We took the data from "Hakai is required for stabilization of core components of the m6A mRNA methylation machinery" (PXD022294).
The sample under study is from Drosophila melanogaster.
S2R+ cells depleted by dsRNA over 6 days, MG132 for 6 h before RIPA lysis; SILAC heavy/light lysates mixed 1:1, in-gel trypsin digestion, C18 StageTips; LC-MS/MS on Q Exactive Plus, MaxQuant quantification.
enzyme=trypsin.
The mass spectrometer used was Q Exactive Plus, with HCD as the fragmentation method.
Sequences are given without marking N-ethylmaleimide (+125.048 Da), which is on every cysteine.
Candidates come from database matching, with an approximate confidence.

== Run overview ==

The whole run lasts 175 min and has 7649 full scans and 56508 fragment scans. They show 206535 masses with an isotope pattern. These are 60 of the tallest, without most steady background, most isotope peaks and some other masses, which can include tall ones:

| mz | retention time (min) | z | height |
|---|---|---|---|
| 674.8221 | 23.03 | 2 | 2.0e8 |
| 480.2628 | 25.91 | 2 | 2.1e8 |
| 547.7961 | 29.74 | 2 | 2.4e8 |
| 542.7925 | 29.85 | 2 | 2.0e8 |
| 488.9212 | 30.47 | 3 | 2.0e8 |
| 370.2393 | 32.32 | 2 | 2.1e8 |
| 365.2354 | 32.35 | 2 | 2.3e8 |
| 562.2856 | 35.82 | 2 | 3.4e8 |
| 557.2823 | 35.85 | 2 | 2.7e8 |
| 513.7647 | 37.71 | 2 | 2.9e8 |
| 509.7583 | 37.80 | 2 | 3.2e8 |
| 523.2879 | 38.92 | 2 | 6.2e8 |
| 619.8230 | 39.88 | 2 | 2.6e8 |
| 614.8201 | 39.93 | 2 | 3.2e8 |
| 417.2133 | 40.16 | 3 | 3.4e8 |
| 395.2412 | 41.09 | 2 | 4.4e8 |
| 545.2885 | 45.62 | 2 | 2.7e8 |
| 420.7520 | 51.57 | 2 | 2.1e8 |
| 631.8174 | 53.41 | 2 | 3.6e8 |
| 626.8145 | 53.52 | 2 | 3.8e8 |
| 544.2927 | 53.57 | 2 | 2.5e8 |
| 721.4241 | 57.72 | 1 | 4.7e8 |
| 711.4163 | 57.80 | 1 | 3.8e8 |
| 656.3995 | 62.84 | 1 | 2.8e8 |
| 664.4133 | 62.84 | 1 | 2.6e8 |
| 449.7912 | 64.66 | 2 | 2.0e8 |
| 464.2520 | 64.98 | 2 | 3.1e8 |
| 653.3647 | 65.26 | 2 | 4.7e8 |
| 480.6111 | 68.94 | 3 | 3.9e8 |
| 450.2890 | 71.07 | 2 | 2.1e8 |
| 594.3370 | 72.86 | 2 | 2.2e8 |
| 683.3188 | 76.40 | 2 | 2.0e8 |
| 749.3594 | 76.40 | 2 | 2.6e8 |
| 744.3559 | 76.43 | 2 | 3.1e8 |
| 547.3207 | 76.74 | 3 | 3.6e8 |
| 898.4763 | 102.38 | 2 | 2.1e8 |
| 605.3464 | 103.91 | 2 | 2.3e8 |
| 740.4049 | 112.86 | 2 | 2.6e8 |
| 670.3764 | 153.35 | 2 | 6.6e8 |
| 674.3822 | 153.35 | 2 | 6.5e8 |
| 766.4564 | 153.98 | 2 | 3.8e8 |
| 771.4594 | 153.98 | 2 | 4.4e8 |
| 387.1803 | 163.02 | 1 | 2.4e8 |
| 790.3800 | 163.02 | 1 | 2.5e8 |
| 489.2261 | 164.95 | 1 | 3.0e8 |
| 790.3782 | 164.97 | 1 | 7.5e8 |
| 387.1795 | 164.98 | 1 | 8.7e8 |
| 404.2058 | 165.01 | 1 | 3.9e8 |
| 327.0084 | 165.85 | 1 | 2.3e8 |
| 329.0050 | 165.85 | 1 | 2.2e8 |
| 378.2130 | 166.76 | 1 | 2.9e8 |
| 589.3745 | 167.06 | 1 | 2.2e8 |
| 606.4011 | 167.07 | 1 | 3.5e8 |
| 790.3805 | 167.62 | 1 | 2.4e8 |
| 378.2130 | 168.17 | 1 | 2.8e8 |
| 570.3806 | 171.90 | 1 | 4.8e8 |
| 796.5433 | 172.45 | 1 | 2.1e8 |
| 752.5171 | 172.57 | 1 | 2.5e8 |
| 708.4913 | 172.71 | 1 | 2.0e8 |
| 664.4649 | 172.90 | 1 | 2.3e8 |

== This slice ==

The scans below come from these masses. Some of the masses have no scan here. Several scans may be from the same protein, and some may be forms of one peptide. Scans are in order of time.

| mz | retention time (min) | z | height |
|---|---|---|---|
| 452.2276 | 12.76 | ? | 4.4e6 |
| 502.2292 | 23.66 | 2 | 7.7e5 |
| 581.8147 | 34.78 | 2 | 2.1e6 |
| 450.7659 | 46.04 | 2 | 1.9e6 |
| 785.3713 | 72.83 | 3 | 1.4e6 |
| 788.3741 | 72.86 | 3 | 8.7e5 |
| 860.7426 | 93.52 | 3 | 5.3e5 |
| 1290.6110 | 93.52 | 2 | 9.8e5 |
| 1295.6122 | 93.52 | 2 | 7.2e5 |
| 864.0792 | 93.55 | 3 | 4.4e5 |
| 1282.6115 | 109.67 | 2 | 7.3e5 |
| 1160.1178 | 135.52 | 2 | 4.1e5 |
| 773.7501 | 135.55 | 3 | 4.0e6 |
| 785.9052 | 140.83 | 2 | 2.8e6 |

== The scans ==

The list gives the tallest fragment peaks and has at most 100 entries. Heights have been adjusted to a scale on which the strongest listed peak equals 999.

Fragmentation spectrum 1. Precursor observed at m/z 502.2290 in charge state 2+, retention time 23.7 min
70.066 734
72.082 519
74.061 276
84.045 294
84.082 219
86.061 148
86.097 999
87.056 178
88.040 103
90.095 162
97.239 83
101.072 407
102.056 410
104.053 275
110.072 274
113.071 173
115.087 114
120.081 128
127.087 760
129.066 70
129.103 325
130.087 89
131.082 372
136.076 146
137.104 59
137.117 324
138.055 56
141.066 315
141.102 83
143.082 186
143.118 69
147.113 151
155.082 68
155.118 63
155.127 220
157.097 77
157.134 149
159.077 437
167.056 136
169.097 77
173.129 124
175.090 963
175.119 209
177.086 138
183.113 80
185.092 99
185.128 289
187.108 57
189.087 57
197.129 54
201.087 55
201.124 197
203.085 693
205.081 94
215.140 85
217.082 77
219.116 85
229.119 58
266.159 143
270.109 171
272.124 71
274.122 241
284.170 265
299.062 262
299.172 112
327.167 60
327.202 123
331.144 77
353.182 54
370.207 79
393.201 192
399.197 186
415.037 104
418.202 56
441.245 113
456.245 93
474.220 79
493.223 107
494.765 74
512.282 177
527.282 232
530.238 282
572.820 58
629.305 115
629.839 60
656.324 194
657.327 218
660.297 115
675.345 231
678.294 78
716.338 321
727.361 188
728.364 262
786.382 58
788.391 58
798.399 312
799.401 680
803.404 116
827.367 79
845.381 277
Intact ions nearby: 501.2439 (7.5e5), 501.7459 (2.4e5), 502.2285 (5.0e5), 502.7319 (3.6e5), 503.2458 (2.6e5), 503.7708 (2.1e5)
Leading candidate: GTESVMDEK(+8.01) [secure]
Source protein: Signal transducer and transcription activator (Stat92E, Q24151)
Explained peaks: 72.082 immonium V | 159.077 b2 | 102.056 immonium E | 131.082 a2 | 137.117 y1-H2O | 716.338 y6 | 141.066 b2-H2O | 84.045 immonium E-H2O | 530.238 y4 | 845.381 y7 | 74.061 immonium T | 104.053 immonium M | 284.170 y2 | 155.127 y1 | 399.197 y3 | 270.109 b3-H2O | 266.159 y2-H2O | 629.305 y5 | 493.223 precursor-H2O^2+ | 88.040 immonium D | 474.220 b5 | 827.367 y7-H2O

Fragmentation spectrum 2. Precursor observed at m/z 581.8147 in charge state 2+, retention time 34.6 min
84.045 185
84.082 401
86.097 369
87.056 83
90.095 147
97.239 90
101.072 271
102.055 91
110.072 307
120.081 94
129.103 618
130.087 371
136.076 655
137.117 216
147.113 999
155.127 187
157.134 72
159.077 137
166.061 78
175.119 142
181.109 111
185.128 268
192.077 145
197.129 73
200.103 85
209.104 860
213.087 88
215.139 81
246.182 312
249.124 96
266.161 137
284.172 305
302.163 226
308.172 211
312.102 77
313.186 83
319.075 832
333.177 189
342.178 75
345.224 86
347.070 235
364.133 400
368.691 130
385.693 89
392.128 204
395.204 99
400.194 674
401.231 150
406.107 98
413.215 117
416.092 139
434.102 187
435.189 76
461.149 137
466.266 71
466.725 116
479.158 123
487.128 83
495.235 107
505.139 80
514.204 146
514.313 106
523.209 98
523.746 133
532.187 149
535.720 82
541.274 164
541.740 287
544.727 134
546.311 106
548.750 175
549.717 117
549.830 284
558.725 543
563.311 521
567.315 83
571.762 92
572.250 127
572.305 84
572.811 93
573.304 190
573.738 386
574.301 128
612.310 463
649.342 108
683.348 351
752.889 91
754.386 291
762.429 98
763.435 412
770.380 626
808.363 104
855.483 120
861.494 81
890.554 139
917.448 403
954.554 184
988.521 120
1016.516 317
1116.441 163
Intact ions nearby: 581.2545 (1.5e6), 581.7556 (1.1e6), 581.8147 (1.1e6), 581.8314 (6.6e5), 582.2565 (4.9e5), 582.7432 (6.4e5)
Leading candidate: RQDPVTGYVK [secure]
Source protein: a variant or close relative of Signal transducer and transcription activator (Stat92E, Q24151)
Explained peaks: 147.113 y1 | 400.194 b3 | 136.076 immonium Y | 129.103 y1-H2O | 763.435 y7 | 917.448 b8 | 84.082 immonium K-NH3 | 130.087 y1-NH3 | 1016.516 b9 | 246.182 y2 | 754.386 b7 | 101.072 immonium Q | 573.304 precursor-NH3^2+ | 84.045 immonium Q-NH3 | 368.691 b7-H2O^2+ | 988.521 a9 | 572.811 precursor-H2O^2+ | 567.315 y5 | 466.266 y4

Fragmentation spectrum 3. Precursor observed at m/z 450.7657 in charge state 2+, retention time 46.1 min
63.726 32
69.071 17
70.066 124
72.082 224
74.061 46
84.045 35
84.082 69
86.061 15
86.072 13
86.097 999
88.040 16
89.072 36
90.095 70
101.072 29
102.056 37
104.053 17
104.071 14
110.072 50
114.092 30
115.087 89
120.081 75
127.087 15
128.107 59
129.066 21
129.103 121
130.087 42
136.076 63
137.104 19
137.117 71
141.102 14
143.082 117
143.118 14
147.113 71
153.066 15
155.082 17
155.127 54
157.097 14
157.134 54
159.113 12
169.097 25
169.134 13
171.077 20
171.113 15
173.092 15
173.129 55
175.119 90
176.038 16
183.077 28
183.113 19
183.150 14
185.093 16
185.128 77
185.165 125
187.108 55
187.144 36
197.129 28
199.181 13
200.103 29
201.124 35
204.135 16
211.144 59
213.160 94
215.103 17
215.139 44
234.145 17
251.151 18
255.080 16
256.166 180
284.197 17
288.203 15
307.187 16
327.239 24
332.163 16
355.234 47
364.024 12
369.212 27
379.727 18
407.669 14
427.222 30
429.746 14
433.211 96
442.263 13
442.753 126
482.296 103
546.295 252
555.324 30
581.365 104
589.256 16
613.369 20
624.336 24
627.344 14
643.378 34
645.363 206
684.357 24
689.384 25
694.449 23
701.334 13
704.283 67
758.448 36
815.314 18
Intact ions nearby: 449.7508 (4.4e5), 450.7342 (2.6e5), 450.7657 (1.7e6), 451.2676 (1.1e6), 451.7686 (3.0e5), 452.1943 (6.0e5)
Leading candidate: AAIVLTM(+15.99)R(+10.01) [secure]
Source protein: Signal transducer and transcription activator (Stat92E, Q24151)
Explained peaks: 86.097 immonium L/I | 546.295 y4 | 72.082 immonium V | 645.363 y5 | 256.166 b3 | 185.165 internal-IV-CO | 143.082 b2 | 581.365 y5-CH4SO | 482.296 y4-CH4SO | 433.211 y3 | 213.160 internal-IV | 115.087 a2 | 185.128 y1 | 355.234 b4 | 74.061 immonium T | 215.139 internal-LT | 758.448 y6 | 187.144 internal-LT-CO | 197.129 internal-LT-H2O | 369.212 y3-CH4SO | 327.239 a4 | 694.449 y6-CH4SO | 379.727 y6^2+ | 284.197 internal-AIV | 104.053 immonium M | 332.163 y2

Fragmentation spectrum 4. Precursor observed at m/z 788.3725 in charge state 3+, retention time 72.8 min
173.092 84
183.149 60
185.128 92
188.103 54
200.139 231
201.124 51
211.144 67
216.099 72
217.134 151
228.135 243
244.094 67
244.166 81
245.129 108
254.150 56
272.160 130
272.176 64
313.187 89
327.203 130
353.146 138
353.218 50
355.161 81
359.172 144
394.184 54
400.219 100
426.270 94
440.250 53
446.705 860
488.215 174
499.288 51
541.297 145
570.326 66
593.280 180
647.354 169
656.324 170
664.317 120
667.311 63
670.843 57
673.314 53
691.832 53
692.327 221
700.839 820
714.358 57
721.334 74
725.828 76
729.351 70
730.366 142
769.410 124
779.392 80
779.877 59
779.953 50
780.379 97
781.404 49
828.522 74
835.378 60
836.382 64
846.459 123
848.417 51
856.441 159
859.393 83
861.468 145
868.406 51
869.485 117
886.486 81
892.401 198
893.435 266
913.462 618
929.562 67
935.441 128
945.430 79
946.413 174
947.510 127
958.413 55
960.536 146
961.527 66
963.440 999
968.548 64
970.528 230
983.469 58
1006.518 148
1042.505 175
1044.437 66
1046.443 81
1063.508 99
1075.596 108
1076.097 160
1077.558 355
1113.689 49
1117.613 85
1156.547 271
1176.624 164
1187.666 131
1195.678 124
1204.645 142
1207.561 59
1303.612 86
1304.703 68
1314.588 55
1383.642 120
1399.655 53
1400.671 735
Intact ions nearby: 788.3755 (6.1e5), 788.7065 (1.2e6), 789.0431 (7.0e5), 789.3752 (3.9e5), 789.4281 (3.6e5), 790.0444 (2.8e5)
Leading candidate: HQQAQAGNGAPFNEGSLDDIQR(+10.01) [secure]
Source protein: Signal transducer and transcription activator (Stat92E, Q24151)
Explained peaks: 963.440 b10 | 446.705 b9^2+ | 700.839 y12^2+ | 1400.671 y12 | 913.462 y8 | 1156.547 y10 | 692.327 y12-NH3^2+ | 892.401 b9 | 593.280 b5 | 1042.505 y9 | 946.413 b10-NH3 | 488.215 internal-PFNE | 656.324 y5 | 856.441 y7 | 217.134 internal-PF-CO | 541.297 y4 | 359.172 internal-PFN | 935.441 a10 | 769.410 y6 | 1383.642 y12-NH3 | 664.317 b6 | 245.129 internal-PF | 426.270 y3 | 185.128 y1 | 313.187 y2 | 1303.612 y11 | 945.430 b10-H2O | 725.828 b14^2+ | 721.334 b7 | 216.099 internal-NE-CO | 244.094 internal-NE | 836.382 b8 iso1 | 835.378 b8 | 1207.561 b12 | 394.184 b3 | 691.832 y12-H2O^2+ | 201.124 internal-SL

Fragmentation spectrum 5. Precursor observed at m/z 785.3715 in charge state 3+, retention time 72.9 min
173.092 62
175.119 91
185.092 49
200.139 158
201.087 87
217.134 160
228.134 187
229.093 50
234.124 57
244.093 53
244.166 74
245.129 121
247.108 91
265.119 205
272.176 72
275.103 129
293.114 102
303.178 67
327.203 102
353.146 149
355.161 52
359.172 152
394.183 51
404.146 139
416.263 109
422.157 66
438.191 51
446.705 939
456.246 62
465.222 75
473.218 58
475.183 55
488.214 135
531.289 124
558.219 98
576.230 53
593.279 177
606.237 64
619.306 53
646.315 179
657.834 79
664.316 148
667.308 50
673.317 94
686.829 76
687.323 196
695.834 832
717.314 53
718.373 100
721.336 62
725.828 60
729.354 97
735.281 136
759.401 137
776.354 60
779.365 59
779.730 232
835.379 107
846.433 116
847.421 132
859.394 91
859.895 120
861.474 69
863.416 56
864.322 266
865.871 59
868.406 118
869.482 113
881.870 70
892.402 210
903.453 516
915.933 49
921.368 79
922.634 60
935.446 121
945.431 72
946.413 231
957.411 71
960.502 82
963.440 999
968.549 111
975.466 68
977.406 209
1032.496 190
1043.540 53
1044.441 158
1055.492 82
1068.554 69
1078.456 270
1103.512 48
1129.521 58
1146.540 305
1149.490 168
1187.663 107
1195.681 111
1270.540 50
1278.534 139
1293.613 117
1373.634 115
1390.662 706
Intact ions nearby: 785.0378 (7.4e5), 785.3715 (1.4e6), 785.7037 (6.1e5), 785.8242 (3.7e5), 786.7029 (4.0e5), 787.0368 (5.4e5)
Leading candidate: HQQAQAGNGAPFNEGSLDDIQR picked at isotope +1 [secure]
Source protein: Signal transducer and transcription activator (Stat92E, Q24151)
Explained peaks: 963.440 b10 | 446.705 b9^2+ | 695.834 y12^2+ | 1390.662 y12 | 903.453 y8 | 1146.540 y10 | 946.413 b10-NH3 | 892.402 b9 | 687.323 y12-NH3^2+ | 1032.496 y9 | 646.315 y5 | 593.279 b5 | 217.134 internal-PF-CO | 359.172 internal-PFN | 664.316 b6 | 759.401 y6 | 488.214 internal-PFNE | 531.289 y4 | 245.129 internal-PF | 935.446 a10 | 1293.613 y11 | 846.433 y7 | 1373.634 y12-NH3 | 416.263 y3 | 835.379 b8 | 175.119 y1 | 686.829 y12-H2O^2+ | 465.222 b4 | 945.431 b10-H2O | 303.178 y2 | 721.336 b7 | 725.828 b14^2+ | 779.365 precursor-NH3^3+ | 473.218 b10-H2O^2+ | 1129.521 y10-NH3 | 717.314 b14-NH3^2+ | 244.093 internal-NE | 394.183 b3 | 438.191 b9-NH3^2+ | 229.093 internal-GNG

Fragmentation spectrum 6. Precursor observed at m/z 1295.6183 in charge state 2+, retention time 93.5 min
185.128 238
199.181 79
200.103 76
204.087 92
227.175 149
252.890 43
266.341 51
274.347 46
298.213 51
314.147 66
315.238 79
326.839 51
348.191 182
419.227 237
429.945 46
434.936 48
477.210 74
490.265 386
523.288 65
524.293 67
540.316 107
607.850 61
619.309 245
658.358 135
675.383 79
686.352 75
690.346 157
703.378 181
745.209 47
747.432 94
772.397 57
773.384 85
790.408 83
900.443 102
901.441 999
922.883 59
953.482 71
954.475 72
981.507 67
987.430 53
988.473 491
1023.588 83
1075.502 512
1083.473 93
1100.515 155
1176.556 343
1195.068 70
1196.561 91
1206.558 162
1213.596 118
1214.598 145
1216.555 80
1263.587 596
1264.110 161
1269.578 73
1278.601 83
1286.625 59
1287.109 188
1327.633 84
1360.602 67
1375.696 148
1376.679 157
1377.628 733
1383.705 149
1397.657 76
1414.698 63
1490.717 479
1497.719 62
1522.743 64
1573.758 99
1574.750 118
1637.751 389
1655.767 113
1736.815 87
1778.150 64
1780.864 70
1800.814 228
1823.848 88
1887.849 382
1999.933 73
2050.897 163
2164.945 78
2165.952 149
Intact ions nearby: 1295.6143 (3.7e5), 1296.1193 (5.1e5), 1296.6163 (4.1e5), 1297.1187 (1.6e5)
Leading candidate: LLAQNYSYM(+15.99)LNSTSSPNAEAAYR(+10.01) [secure]
Source protein: Signal transducer and transcription activator (Stat92E, Q24151)
Explained peaks: 901.441 y8 | 1377.628 y13 | 1263.587 y12 | 1075.502 y10 | 988.473 y9 | 1490.717 y14 | 1637.751 y15 | 490.265 y4 | 1887.849 y17 | 1176.556 y11 | 619.309 y5 | 185.128 y1 | 419.227 y3 | 1800.814 y16 | 1287.109 precursor-NH3^2+ | 348.191 y2 | 703.378 b6 | 2050.897 y18 | 690.346 y6 | 1100.515 b9 | 2165.952 y19 iso1 | 227.175 b2 | 1214.598 b10 iso1 | 1574.750 y15-CH4SO iso1 | 1213.596 b10 | 540.316 b5 | 1573.758 y15-CH4SO | 1083.473 b9-NH3 | 1196.561 b10-NH3 | 1823.848 y17-CH4SO | 1736.815 y16-CH4SO | 773.384 b7-NH3 | 1327.633 b11 | 790.408 b7 | 675.383 a6 | 199.181 a2 | 2164.945 y19 | 200.103 internal-AQ | 686.352 b6-NH3 | 477.210 internal-AQNY | 953.482 b8 | 1360.602 y13-NH3 | 314.147 internal-AQN | 523.288 b5-NH3 | 1497.719 b13-H2O | 772.397 b7-H2O | 298.213 b3

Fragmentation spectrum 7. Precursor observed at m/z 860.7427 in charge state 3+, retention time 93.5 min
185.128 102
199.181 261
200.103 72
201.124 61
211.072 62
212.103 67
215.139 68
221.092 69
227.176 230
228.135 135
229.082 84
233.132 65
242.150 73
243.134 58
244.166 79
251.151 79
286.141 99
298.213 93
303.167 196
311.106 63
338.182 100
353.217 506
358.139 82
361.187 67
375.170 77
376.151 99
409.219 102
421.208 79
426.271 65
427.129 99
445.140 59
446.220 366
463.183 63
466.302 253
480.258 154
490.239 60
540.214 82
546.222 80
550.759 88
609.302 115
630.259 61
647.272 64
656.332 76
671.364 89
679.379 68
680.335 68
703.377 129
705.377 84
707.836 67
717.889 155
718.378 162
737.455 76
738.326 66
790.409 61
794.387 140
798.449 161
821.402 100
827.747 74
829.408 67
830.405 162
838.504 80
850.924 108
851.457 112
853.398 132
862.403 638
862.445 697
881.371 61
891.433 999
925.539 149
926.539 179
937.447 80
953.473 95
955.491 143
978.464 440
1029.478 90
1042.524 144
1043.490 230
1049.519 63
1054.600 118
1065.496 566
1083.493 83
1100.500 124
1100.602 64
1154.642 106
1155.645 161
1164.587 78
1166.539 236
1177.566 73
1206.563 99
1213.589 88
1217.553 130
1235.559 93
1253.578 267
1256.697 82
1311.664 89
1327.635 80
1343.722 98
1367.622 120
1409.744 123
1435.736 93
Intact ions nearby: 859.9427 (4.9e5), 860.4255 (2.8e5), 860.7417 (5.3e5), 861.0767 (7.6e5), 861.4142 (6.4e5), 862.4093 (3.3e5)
Compared with scan 6, the neutral mass is about 10.02 Da lighter. The peaks in common include scan 6's b2, b3, b6, b7, b8, b9, b10 and b11. Shifted by that mass: that scan's y2 to 338.182, y3 to 409.219, y4 to 480.258, y5 to 609.302, y6 to 680.335.
Leading candidate: LLAQNYSYM(+15.99)LNSTSSPNAEAAYR [secure]
Source protein: Signal transducer and transcription activator (Stat92E, Q24151)
Explained peaks: 891.433 y8 | 1065.496 y10 | 978.464 y9 | 446.220 y8^2+ | 1253.578 y12 | 199.181 a2 | 1166.539 y11 | 227.176 b2 | 480.258 y4 | 703.377 b6 | 1100.500 b9 | 1367.622 y13 | 609.302 y5 | 409.219 y3 | 338.182 y2 | 953.473 b8 | 1235.559 y12-H2O | 298.213 b3 | 1213.589 b10 | 1327.635 b11 | 375.170 internal-M(+15.99)LN | 680.335 y6 | 426.271 b4 | 790.409 b7

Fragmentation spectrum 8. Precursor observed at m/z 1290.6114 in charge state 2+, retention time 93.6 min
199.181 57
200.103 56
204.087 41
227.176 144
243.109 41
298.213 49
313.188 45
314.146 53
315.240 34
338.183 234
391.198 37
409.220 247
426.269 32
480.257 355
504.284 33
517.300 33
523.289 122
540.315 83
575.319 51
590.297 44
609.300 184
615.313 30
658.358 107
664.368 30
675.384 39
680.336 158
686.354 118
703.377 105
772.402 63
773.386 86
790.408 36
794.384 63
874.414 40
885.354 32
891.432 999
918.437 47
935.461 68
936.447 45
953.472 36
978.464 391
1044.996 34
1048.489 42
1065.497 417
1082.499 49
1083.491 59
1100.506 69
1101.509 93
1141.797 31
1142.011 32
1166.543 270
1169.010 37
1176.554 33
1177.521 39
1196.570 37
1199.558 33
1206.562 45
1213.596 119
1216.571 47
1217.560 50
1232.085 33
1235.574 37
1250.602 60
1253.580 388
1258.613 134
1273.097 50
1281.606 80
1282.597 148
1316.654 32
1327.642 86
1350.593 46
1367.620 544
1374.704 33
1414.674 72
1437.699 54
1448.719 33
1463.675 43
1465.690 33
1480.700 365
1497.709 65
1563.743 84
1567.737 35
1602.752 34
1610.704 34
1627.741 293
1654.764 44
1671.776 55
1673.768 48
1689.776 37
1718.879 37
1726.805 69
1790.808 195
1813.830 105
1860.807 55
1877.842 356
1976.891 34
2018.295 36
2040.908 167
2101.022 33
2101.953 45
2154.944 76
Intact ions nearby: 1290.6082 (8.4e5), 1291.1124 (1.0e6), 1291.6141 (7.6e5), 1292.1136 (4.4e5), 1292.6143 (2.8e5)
Same neutral mass as scan 7, in a different charge state and at about the same time. The peaks in common include that scan's y5, y6, y8, y9, y10, y11, y12 and y13.
Leading candidate: LLAQNYSYM(+15.99)LNSTSSPNAEAAYR [secure]
Source protein: Signal transducer and transcription activator (Stat92E, Q24151)
Explained peaks: 891.432 y8 | 1367.620 y13 | 1065.497 y10 | 978.464 y9 | 1253.580 y12 | 1480.700 y14 | 1877.842 y17 | 480.257 y4 | 1627.741 y15 | 1166.543 y11 | 409.220 y3 | 338.183 y2 | 1790.808 y16 | 609.300 y5 | 2040.908 y18 | 680.336 y6 | 227.176 b2 | 1258.613 precursor-CH4SO^2+ | 523.289 b5-NH3 | 1213.596 b10 | 686.354 b6-NH3 | 1813.830 y17-CH4SO | 703.377 b6 | 1101.509 b9 iso1 | 1327.642 b11 | 773.386 b7-NH3 | 1563.743 y15-CH4SO | 540.315 b5 | 1281.606 precursor-H2O^2+ | 2154.944 y19 | 1414.674 b12 | 1100.506 b9 | 1726.805 y16-CH4SO | 935.461 b8-H2O | 1497.709 b13-H2O | 794.384 y7 | 772.402 b7-H2O | 1083.491 b9-NH3 | 199.181 a2 | 200.103 internal-AQ | 1671.776 b15-H2O | 1860.807 y17-NH3 | 314.146 internal-AQN | 1082.499 b9-H2O | 298.213 b3 | 1350.593 y13-NH3 | 936.447 b8-NH3 | 313.188 internal-LAQ | 1463.675 y14-NH3 | 243.109 internal-QN | 874.414 y8-NH3 | 1177.521 y21^2+ | 675.384 a6 | 1169.010 y21-NH3^2+ | 1196.570 b10-NH3 | 1235.574 y12-H2O | 1689.776 b15 | 790.408 b7 | 953.472 b8 | 1610.704 y15-NH3 | 1602.752 b14 | 1976.891 y18-CH4SO | 1142.011 y20^2+ | 426.269 b4

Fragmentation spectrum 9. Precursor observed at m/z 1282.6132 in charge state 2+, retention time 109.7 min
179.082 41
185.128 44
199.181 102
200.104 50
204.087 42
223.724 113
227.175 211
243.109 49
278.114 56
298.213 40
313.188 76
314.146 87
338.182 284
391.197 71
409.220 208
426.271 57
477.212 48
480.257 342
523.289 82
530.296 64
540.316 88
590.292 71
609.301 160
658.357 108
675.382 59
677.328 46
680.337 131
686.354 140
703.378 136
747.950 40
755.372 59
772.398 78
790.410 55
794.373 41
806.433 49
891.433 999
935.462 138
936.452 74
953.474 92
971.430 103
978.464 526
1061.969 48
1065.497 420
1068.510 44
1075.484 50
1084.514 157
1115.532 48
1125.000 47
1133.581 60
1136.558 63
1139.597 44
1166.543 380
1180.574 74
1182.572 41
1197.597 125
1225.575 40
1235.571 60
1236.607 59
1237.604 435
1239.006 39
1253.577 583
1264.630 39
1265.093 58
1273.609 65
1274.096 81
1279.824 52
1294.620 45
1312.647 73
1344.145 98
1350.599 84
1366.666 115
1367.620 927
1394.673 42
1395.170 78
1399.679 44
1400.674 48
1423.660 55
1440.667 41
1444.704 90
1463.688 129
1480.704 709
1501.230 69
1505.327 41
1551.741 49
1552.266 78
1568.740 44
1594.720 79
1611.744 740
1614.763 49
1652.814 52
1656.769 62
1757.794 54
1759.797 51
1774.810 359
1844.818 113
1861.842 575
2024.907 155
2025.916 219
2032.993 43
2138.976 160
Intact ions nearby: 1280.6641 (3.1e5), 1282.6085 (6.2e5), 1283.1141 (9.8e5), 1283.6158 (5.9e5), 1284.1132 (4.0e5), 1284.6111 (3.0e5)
Against scan 7, the neutral mass is about 15.99 Da lighter. The peaks in common include that scan's y5, y6, y8, y9, y10, y11, y12 and y13. Shifted by that mass: that scan's b9 to 1084.514, b10 to 1197.597.
Leading candidate: LLAQNYSYMLNSTSSPNAEAAYR [secure]
Source protein: Signal transducer and transcription activator (Stat92E, Q24151)
Explained peaks: 891.433 y8 | 1367.620 y13 | 1611.744 y15 | 1480.704 y14 | 1253.577 y12 | 1861.842 y17 | 978.464 y9 | 1065.497 y10 | 1166.543 y11 | 1774.810 y16 | 480.257 y4 | 338.182 y2 | 2025.916 y18 iso1 | 227.175 b2 | 409.220 y3 | 609.301 y5 | 1084.514 b9 | 2024.907 y18 | 686.354 b6-NH3 | 935.462 b8-H2O | 703.378 b6 | 680.337 y6 | 1463.688 y14-NH3 | 1197.597 b10 | 1844.818 y17-NH3 | 199.181 a2 | 953.474 b8 | 540.316 b5 | 314.146 internal-AQN | 1350.599 y13-NH3 | 523.289 b5-NH3 | 1274.096 precursor-NH3^2+ | 1594.720 y15-NH3 | 772.398 b7-H2O | 313.188 internal-LAQ | 936.452 b8-NH3 | 1180.574 b10-NH3 | 1273.609 precursor-H2O^2+ | 1656.769 b15-NH3 | 1235.571 y12-H2O | 675.382 a6 | 426.271 b4 | 278.114 internal-NY | 790.410 b7 | 1757.794 y16-NH3 | 200.104 internal-AQ | 243.109 internal-QN | 477.212 internal-AQNY | 1125.000 y20-H2O^2+ | 1294.620 b11-NH3 | 185.128 internal-LA | 1568.740 b14-H2O | 794.373 y7 | 298.213 b3

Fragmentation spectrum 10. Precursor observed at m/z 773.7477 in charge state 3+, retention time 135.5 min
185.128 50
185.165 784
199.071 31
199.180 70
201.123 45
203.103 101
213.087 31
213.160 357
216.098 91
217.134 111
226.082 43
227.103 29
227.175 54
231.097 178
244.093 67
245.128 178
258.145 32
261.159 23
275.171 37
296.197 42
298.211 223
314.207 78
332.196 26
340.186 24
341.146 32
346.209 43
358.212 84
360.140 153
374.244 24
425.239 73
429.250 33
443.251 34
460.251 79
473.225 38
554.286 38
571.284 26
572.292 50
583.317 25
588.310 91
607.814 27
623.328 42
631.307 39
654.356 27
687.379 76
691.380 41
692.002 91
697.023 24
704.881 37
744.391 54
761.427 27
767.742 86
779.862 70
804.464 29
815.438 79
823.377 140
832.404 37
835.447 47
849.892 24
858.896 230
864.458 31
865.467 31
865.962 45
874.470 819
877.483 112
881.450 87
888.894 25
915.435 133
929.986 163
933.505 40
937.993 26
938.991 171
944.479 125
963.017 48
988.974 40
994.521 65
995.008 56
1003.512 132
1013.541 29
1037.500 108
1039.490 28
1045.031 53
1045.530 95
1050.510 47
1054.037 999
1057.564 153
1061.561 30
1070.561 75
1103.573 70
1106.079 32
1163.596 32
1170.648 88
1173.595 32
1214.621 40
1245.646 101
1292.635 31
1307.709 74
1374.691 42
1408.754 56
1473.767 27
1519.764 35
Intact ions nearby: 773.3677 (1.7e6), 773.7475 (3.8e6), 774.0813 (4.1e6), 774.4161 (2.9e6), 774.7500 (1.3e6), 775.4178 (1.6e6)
Leading candidate: LVTEEPELTHLLEQVQNAQK [secure]
Source protein: Signal transducer and transcription activator (Stat92E, Q24151)
Explained peaks: 1054.037 y18^2+ | 874.470 y15^2+ | 185.165 a2 | 213.160 b2 | 231.097 internal-TE | 938.991 y16^2+ | 929.986 y16-H2O^2+ | 360.140 internal-TEE | 1057.564 y9 | 1003.512 y17^2+ | 944.479 y8 | 203.103 internal-TE-CO | 1045.530 y18-NH3^2+ | 588.310 y5 | 1170.648 y10 | 767.742 precursor-H2O^3+ | 815.438 y7 | 460.251 y4 | 314.207 b3 | 687.379 y6 | 1307.709 y11 | 425.239 b4-H2O | 1103.573 y19^2+ | 995.008 y17-NH3^2+ | 1408.754 y12 | 1045.031 y18-H2O^2+ | 572.292 b5 | 201.123 internal-VT | 865.962 y15-NH3^2+ | 346.209 y3 | 296.197 b3-H2O | 691.380 internal-PELTHL | 554.286 b5-H2O | 275.171 y2 | 704.881 y12^2+ | 443.251 b4 | 258.145 y2-NH3 | 865.467 y15-H2O^2+ | 213.087 internal-TE-H2O | 227.103 internal-EP | 654.356 y11^2+ | 761.427 y13^2+ | 571.284 y5-NH3 | 340.186 internal-PEL
Likely also present: ILFAFGPVVEPYTTEHTVVAK (3+), giving 227.175 b2 | 374.244 b3 | 1245.646 y11 | 1374.691 y12 | 1473.767 y13

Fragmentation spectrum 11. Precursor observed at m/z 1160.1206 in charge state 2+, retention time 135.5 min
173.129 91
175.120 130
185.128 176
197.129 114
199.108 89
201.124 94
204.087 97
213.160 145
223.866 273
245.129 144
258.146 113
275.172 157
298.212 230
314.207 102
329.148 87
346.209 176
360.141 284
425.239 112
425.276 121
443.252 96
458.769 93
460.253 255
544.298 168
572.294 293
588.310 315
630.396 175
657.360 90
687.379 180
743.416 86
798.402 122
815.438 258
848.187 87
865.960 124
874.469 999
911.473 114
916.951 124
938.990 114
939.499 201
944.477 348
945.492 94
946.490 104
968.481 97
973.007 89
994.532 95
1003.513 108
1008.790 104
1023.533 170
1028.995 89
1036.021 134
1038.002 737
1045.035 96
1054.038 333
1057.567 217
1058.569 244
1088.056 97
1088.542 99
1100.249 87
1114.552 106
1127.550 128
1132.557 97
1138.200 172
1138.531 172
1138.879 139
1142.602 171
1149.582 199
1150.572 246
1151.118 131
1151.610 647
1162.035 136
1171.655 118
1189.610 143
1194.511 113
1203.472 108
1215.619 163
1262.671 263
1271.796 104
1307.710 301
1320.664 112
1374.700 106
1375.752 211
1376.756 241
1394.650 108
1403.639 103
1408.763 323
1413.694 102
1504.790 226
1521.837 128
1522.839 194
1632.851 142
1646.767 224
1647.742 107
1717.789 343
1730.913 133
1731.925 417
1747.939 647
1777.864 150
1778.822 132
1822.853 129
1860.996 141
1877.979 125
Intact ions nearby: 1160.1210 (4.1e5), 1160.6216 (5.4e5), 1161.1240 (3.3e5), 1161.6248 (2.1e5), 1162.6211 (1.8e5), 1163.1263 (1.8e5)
Same neutral mass as scan 10, at another charge and at about the same time. Recurring here: scan 10's y8, y9, y11, y12, y15^2+, y16^2+, y17^2+ and y18^2+.
Leading candidate: LVTEEPELTHLLEQVQNAQK [secure]
Source protein: Signal transducer and transcription activator (Stat92E, Q24151)
Explained peaks: 874.469 y15^2+ | 1747.939 y15 | 1151.610 precursor-NH3^2+ | 1731.925 b15 | 944.477 y8 | 1054.038 y18^2+ | 1408.763 y12 | 588.310 y5 | 1307.710 y11 | 572.294 b5 | 360.141 internal-TEE | 1262.671 b11 | 815.438 y7 | 460.253 y4 | 1058.569 y9 iso1 | 1376.756 b12 iso1 | 1504.790 b13 | 1057.567 y9 | 1375.752 b12 | 939.499 y16^2+ iso1 | 1149.582 b10 | 1522.839 y13 iso1 | 687.379 y6 | 346.209 y3 | 544.298 a5 | 275.172 y2 | 213.160 b2 | 1632.851 b14 | 1730.913 y15-NH3 | 1151.118 precursor-H2O^2+ | 1521.837 y13 | 865.960 y15-NH3^2+ | 938.990 y16^2+ | 911.473 b8 | 258.146 y2-NH3 | 425.239 b4-H2O | 1003.513 y17^2+ | 314.207 b3 | 443.252 b4 | 1045.035 y18-H2O^2+ | 201.124 internal-VT | 173.129 internal-VT-CO

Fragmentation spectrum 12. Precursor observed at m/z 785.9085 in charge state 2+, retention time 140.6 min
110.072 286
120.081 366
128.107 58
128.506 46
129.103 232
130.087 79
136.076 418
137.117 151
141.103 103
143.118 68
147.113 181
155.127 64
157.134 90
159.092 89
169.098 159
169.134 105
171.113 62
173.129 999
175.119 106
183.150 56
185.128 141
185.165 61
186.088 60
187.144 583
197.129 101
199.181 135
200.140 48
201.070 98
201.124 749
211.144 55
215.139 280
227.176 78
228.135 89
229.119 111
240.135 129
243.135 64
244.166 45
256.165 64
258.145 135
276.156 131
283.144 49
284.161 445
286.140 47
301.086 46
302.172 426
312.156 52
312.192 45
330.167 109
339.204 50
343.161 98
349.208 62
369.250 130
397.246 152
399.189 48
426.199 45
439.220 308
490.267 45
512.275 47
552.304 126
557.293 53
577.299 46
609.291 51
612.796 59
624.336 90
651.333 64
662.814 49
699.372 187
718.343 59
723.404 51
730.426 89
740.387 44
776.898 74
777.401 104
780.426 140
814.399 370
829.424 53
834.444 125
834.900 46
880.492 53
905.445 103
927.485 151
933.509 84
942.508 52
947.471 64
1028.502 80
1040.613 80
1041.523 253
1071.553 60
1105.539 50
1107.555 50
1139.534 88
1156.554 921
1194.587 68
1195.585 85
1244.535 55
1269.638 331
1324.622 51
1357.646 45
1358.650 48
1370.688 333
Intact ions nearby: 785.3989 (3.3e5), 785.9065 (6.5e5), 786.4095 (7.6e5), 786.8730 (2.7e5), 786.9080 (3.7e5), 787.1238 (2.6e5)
Leading candidate: SLTIDNLDFLYEK [secure]
Source protein: Signal transducer and transcription activator (Stat92E, Q24151)
Explained peaks: 173.129 a2 | 1156.554 y9 | 201.124 b2 | 187.144 internal-LT-CO | 284.161 b3-H2O | 302.172 b3 | 136.076 immonium Y | 814.399 y6 | 120.081 immonium F | 1370.688 y11 | 1269.638 y10 | 439.220 y3 | 215.139 internal-LT | 1041.523 y8 | 129.103 y1-H2O | 699.372 y5 | 147.113 y1 | 397.246 b4-H2O | 927.485 y7 | 258.145 y2-H2O | 276.156 y2 | 552.304 y4 | 229.119 internal-ID | 330.167 internal-TID | 777.401 precursor-H2O^2+ iso1 | 197.129 internal-LT-H2O | 343.161 internal-IDN | 228.135 internal-NL | 1139.534 y9-NH3 | 130.087 y1-NH3 | 776.898 precursor-H2O^2+ | 312.156 internal-TID-H2O | 200.140 internal-NL-CO | 399.189 y6-NH3^2+ | 512.275 b5-H2O | 740.387 b7-NH3

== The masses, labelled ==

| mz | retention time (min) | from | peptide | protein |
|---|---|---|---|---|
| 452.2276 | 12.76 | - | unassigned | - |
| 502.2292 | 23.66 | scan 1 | GTESVMDEK(+8.01) | Stat92E |
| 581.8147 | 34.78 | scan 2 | RQDPVTGYVK | a variant or close relative of Stat92E |
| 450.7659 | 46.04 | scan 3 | AAIVLTM(+15.99)R(+10.01) | Stat92E |
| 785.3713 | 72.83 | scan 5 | HQQAQAGNGAPFNEGSLDDIQR picked at isotope +1 | Stat92E |
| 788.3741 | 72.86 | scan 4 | HQQAQAGNGAPFNEGSLDDIQR(+10.01) | Stat92E |
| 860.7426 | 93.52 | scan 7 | LLAQNYSYM(+15.99)LNSTSSPNAEAAYR | Stat92E |
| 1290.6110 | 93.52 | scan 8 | LLAQNYSYM(+15.99)LNSTSSPNAEAAYR | Stat92E |
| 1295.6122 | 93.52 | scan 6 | LLAQNYSYM(+15.99)LNSTSSPNAEAAYR(+10.01) | Stat92E |
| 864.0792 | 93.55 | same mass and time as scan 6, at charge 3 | LLAQNYSYM(+15.99)LNSTSSPNAEAAYR(+10.01) | Stat92E |
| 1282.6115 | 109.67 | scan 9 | LLAQNYSYMLNSTSSPNAEAAYR | Stat92E |
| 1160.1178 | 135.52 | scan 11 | LVTEEPELTHLLEQVQNAQK | Stat92E |
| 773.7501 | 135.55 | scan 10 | LVTEEPELTHLLEQVQNAQK | Stat92E |
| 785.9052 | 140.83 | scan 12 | SLTIDNLDFLYEK | Stat92E |

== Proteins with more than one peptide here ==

- Scans 1, 2, 3, 4, 5, 6, 7, 8, 9, 10, 11 and 12: 7 peptides of Signal transducer and transcription activator (Stat92E, Q24151) or of its close relatives.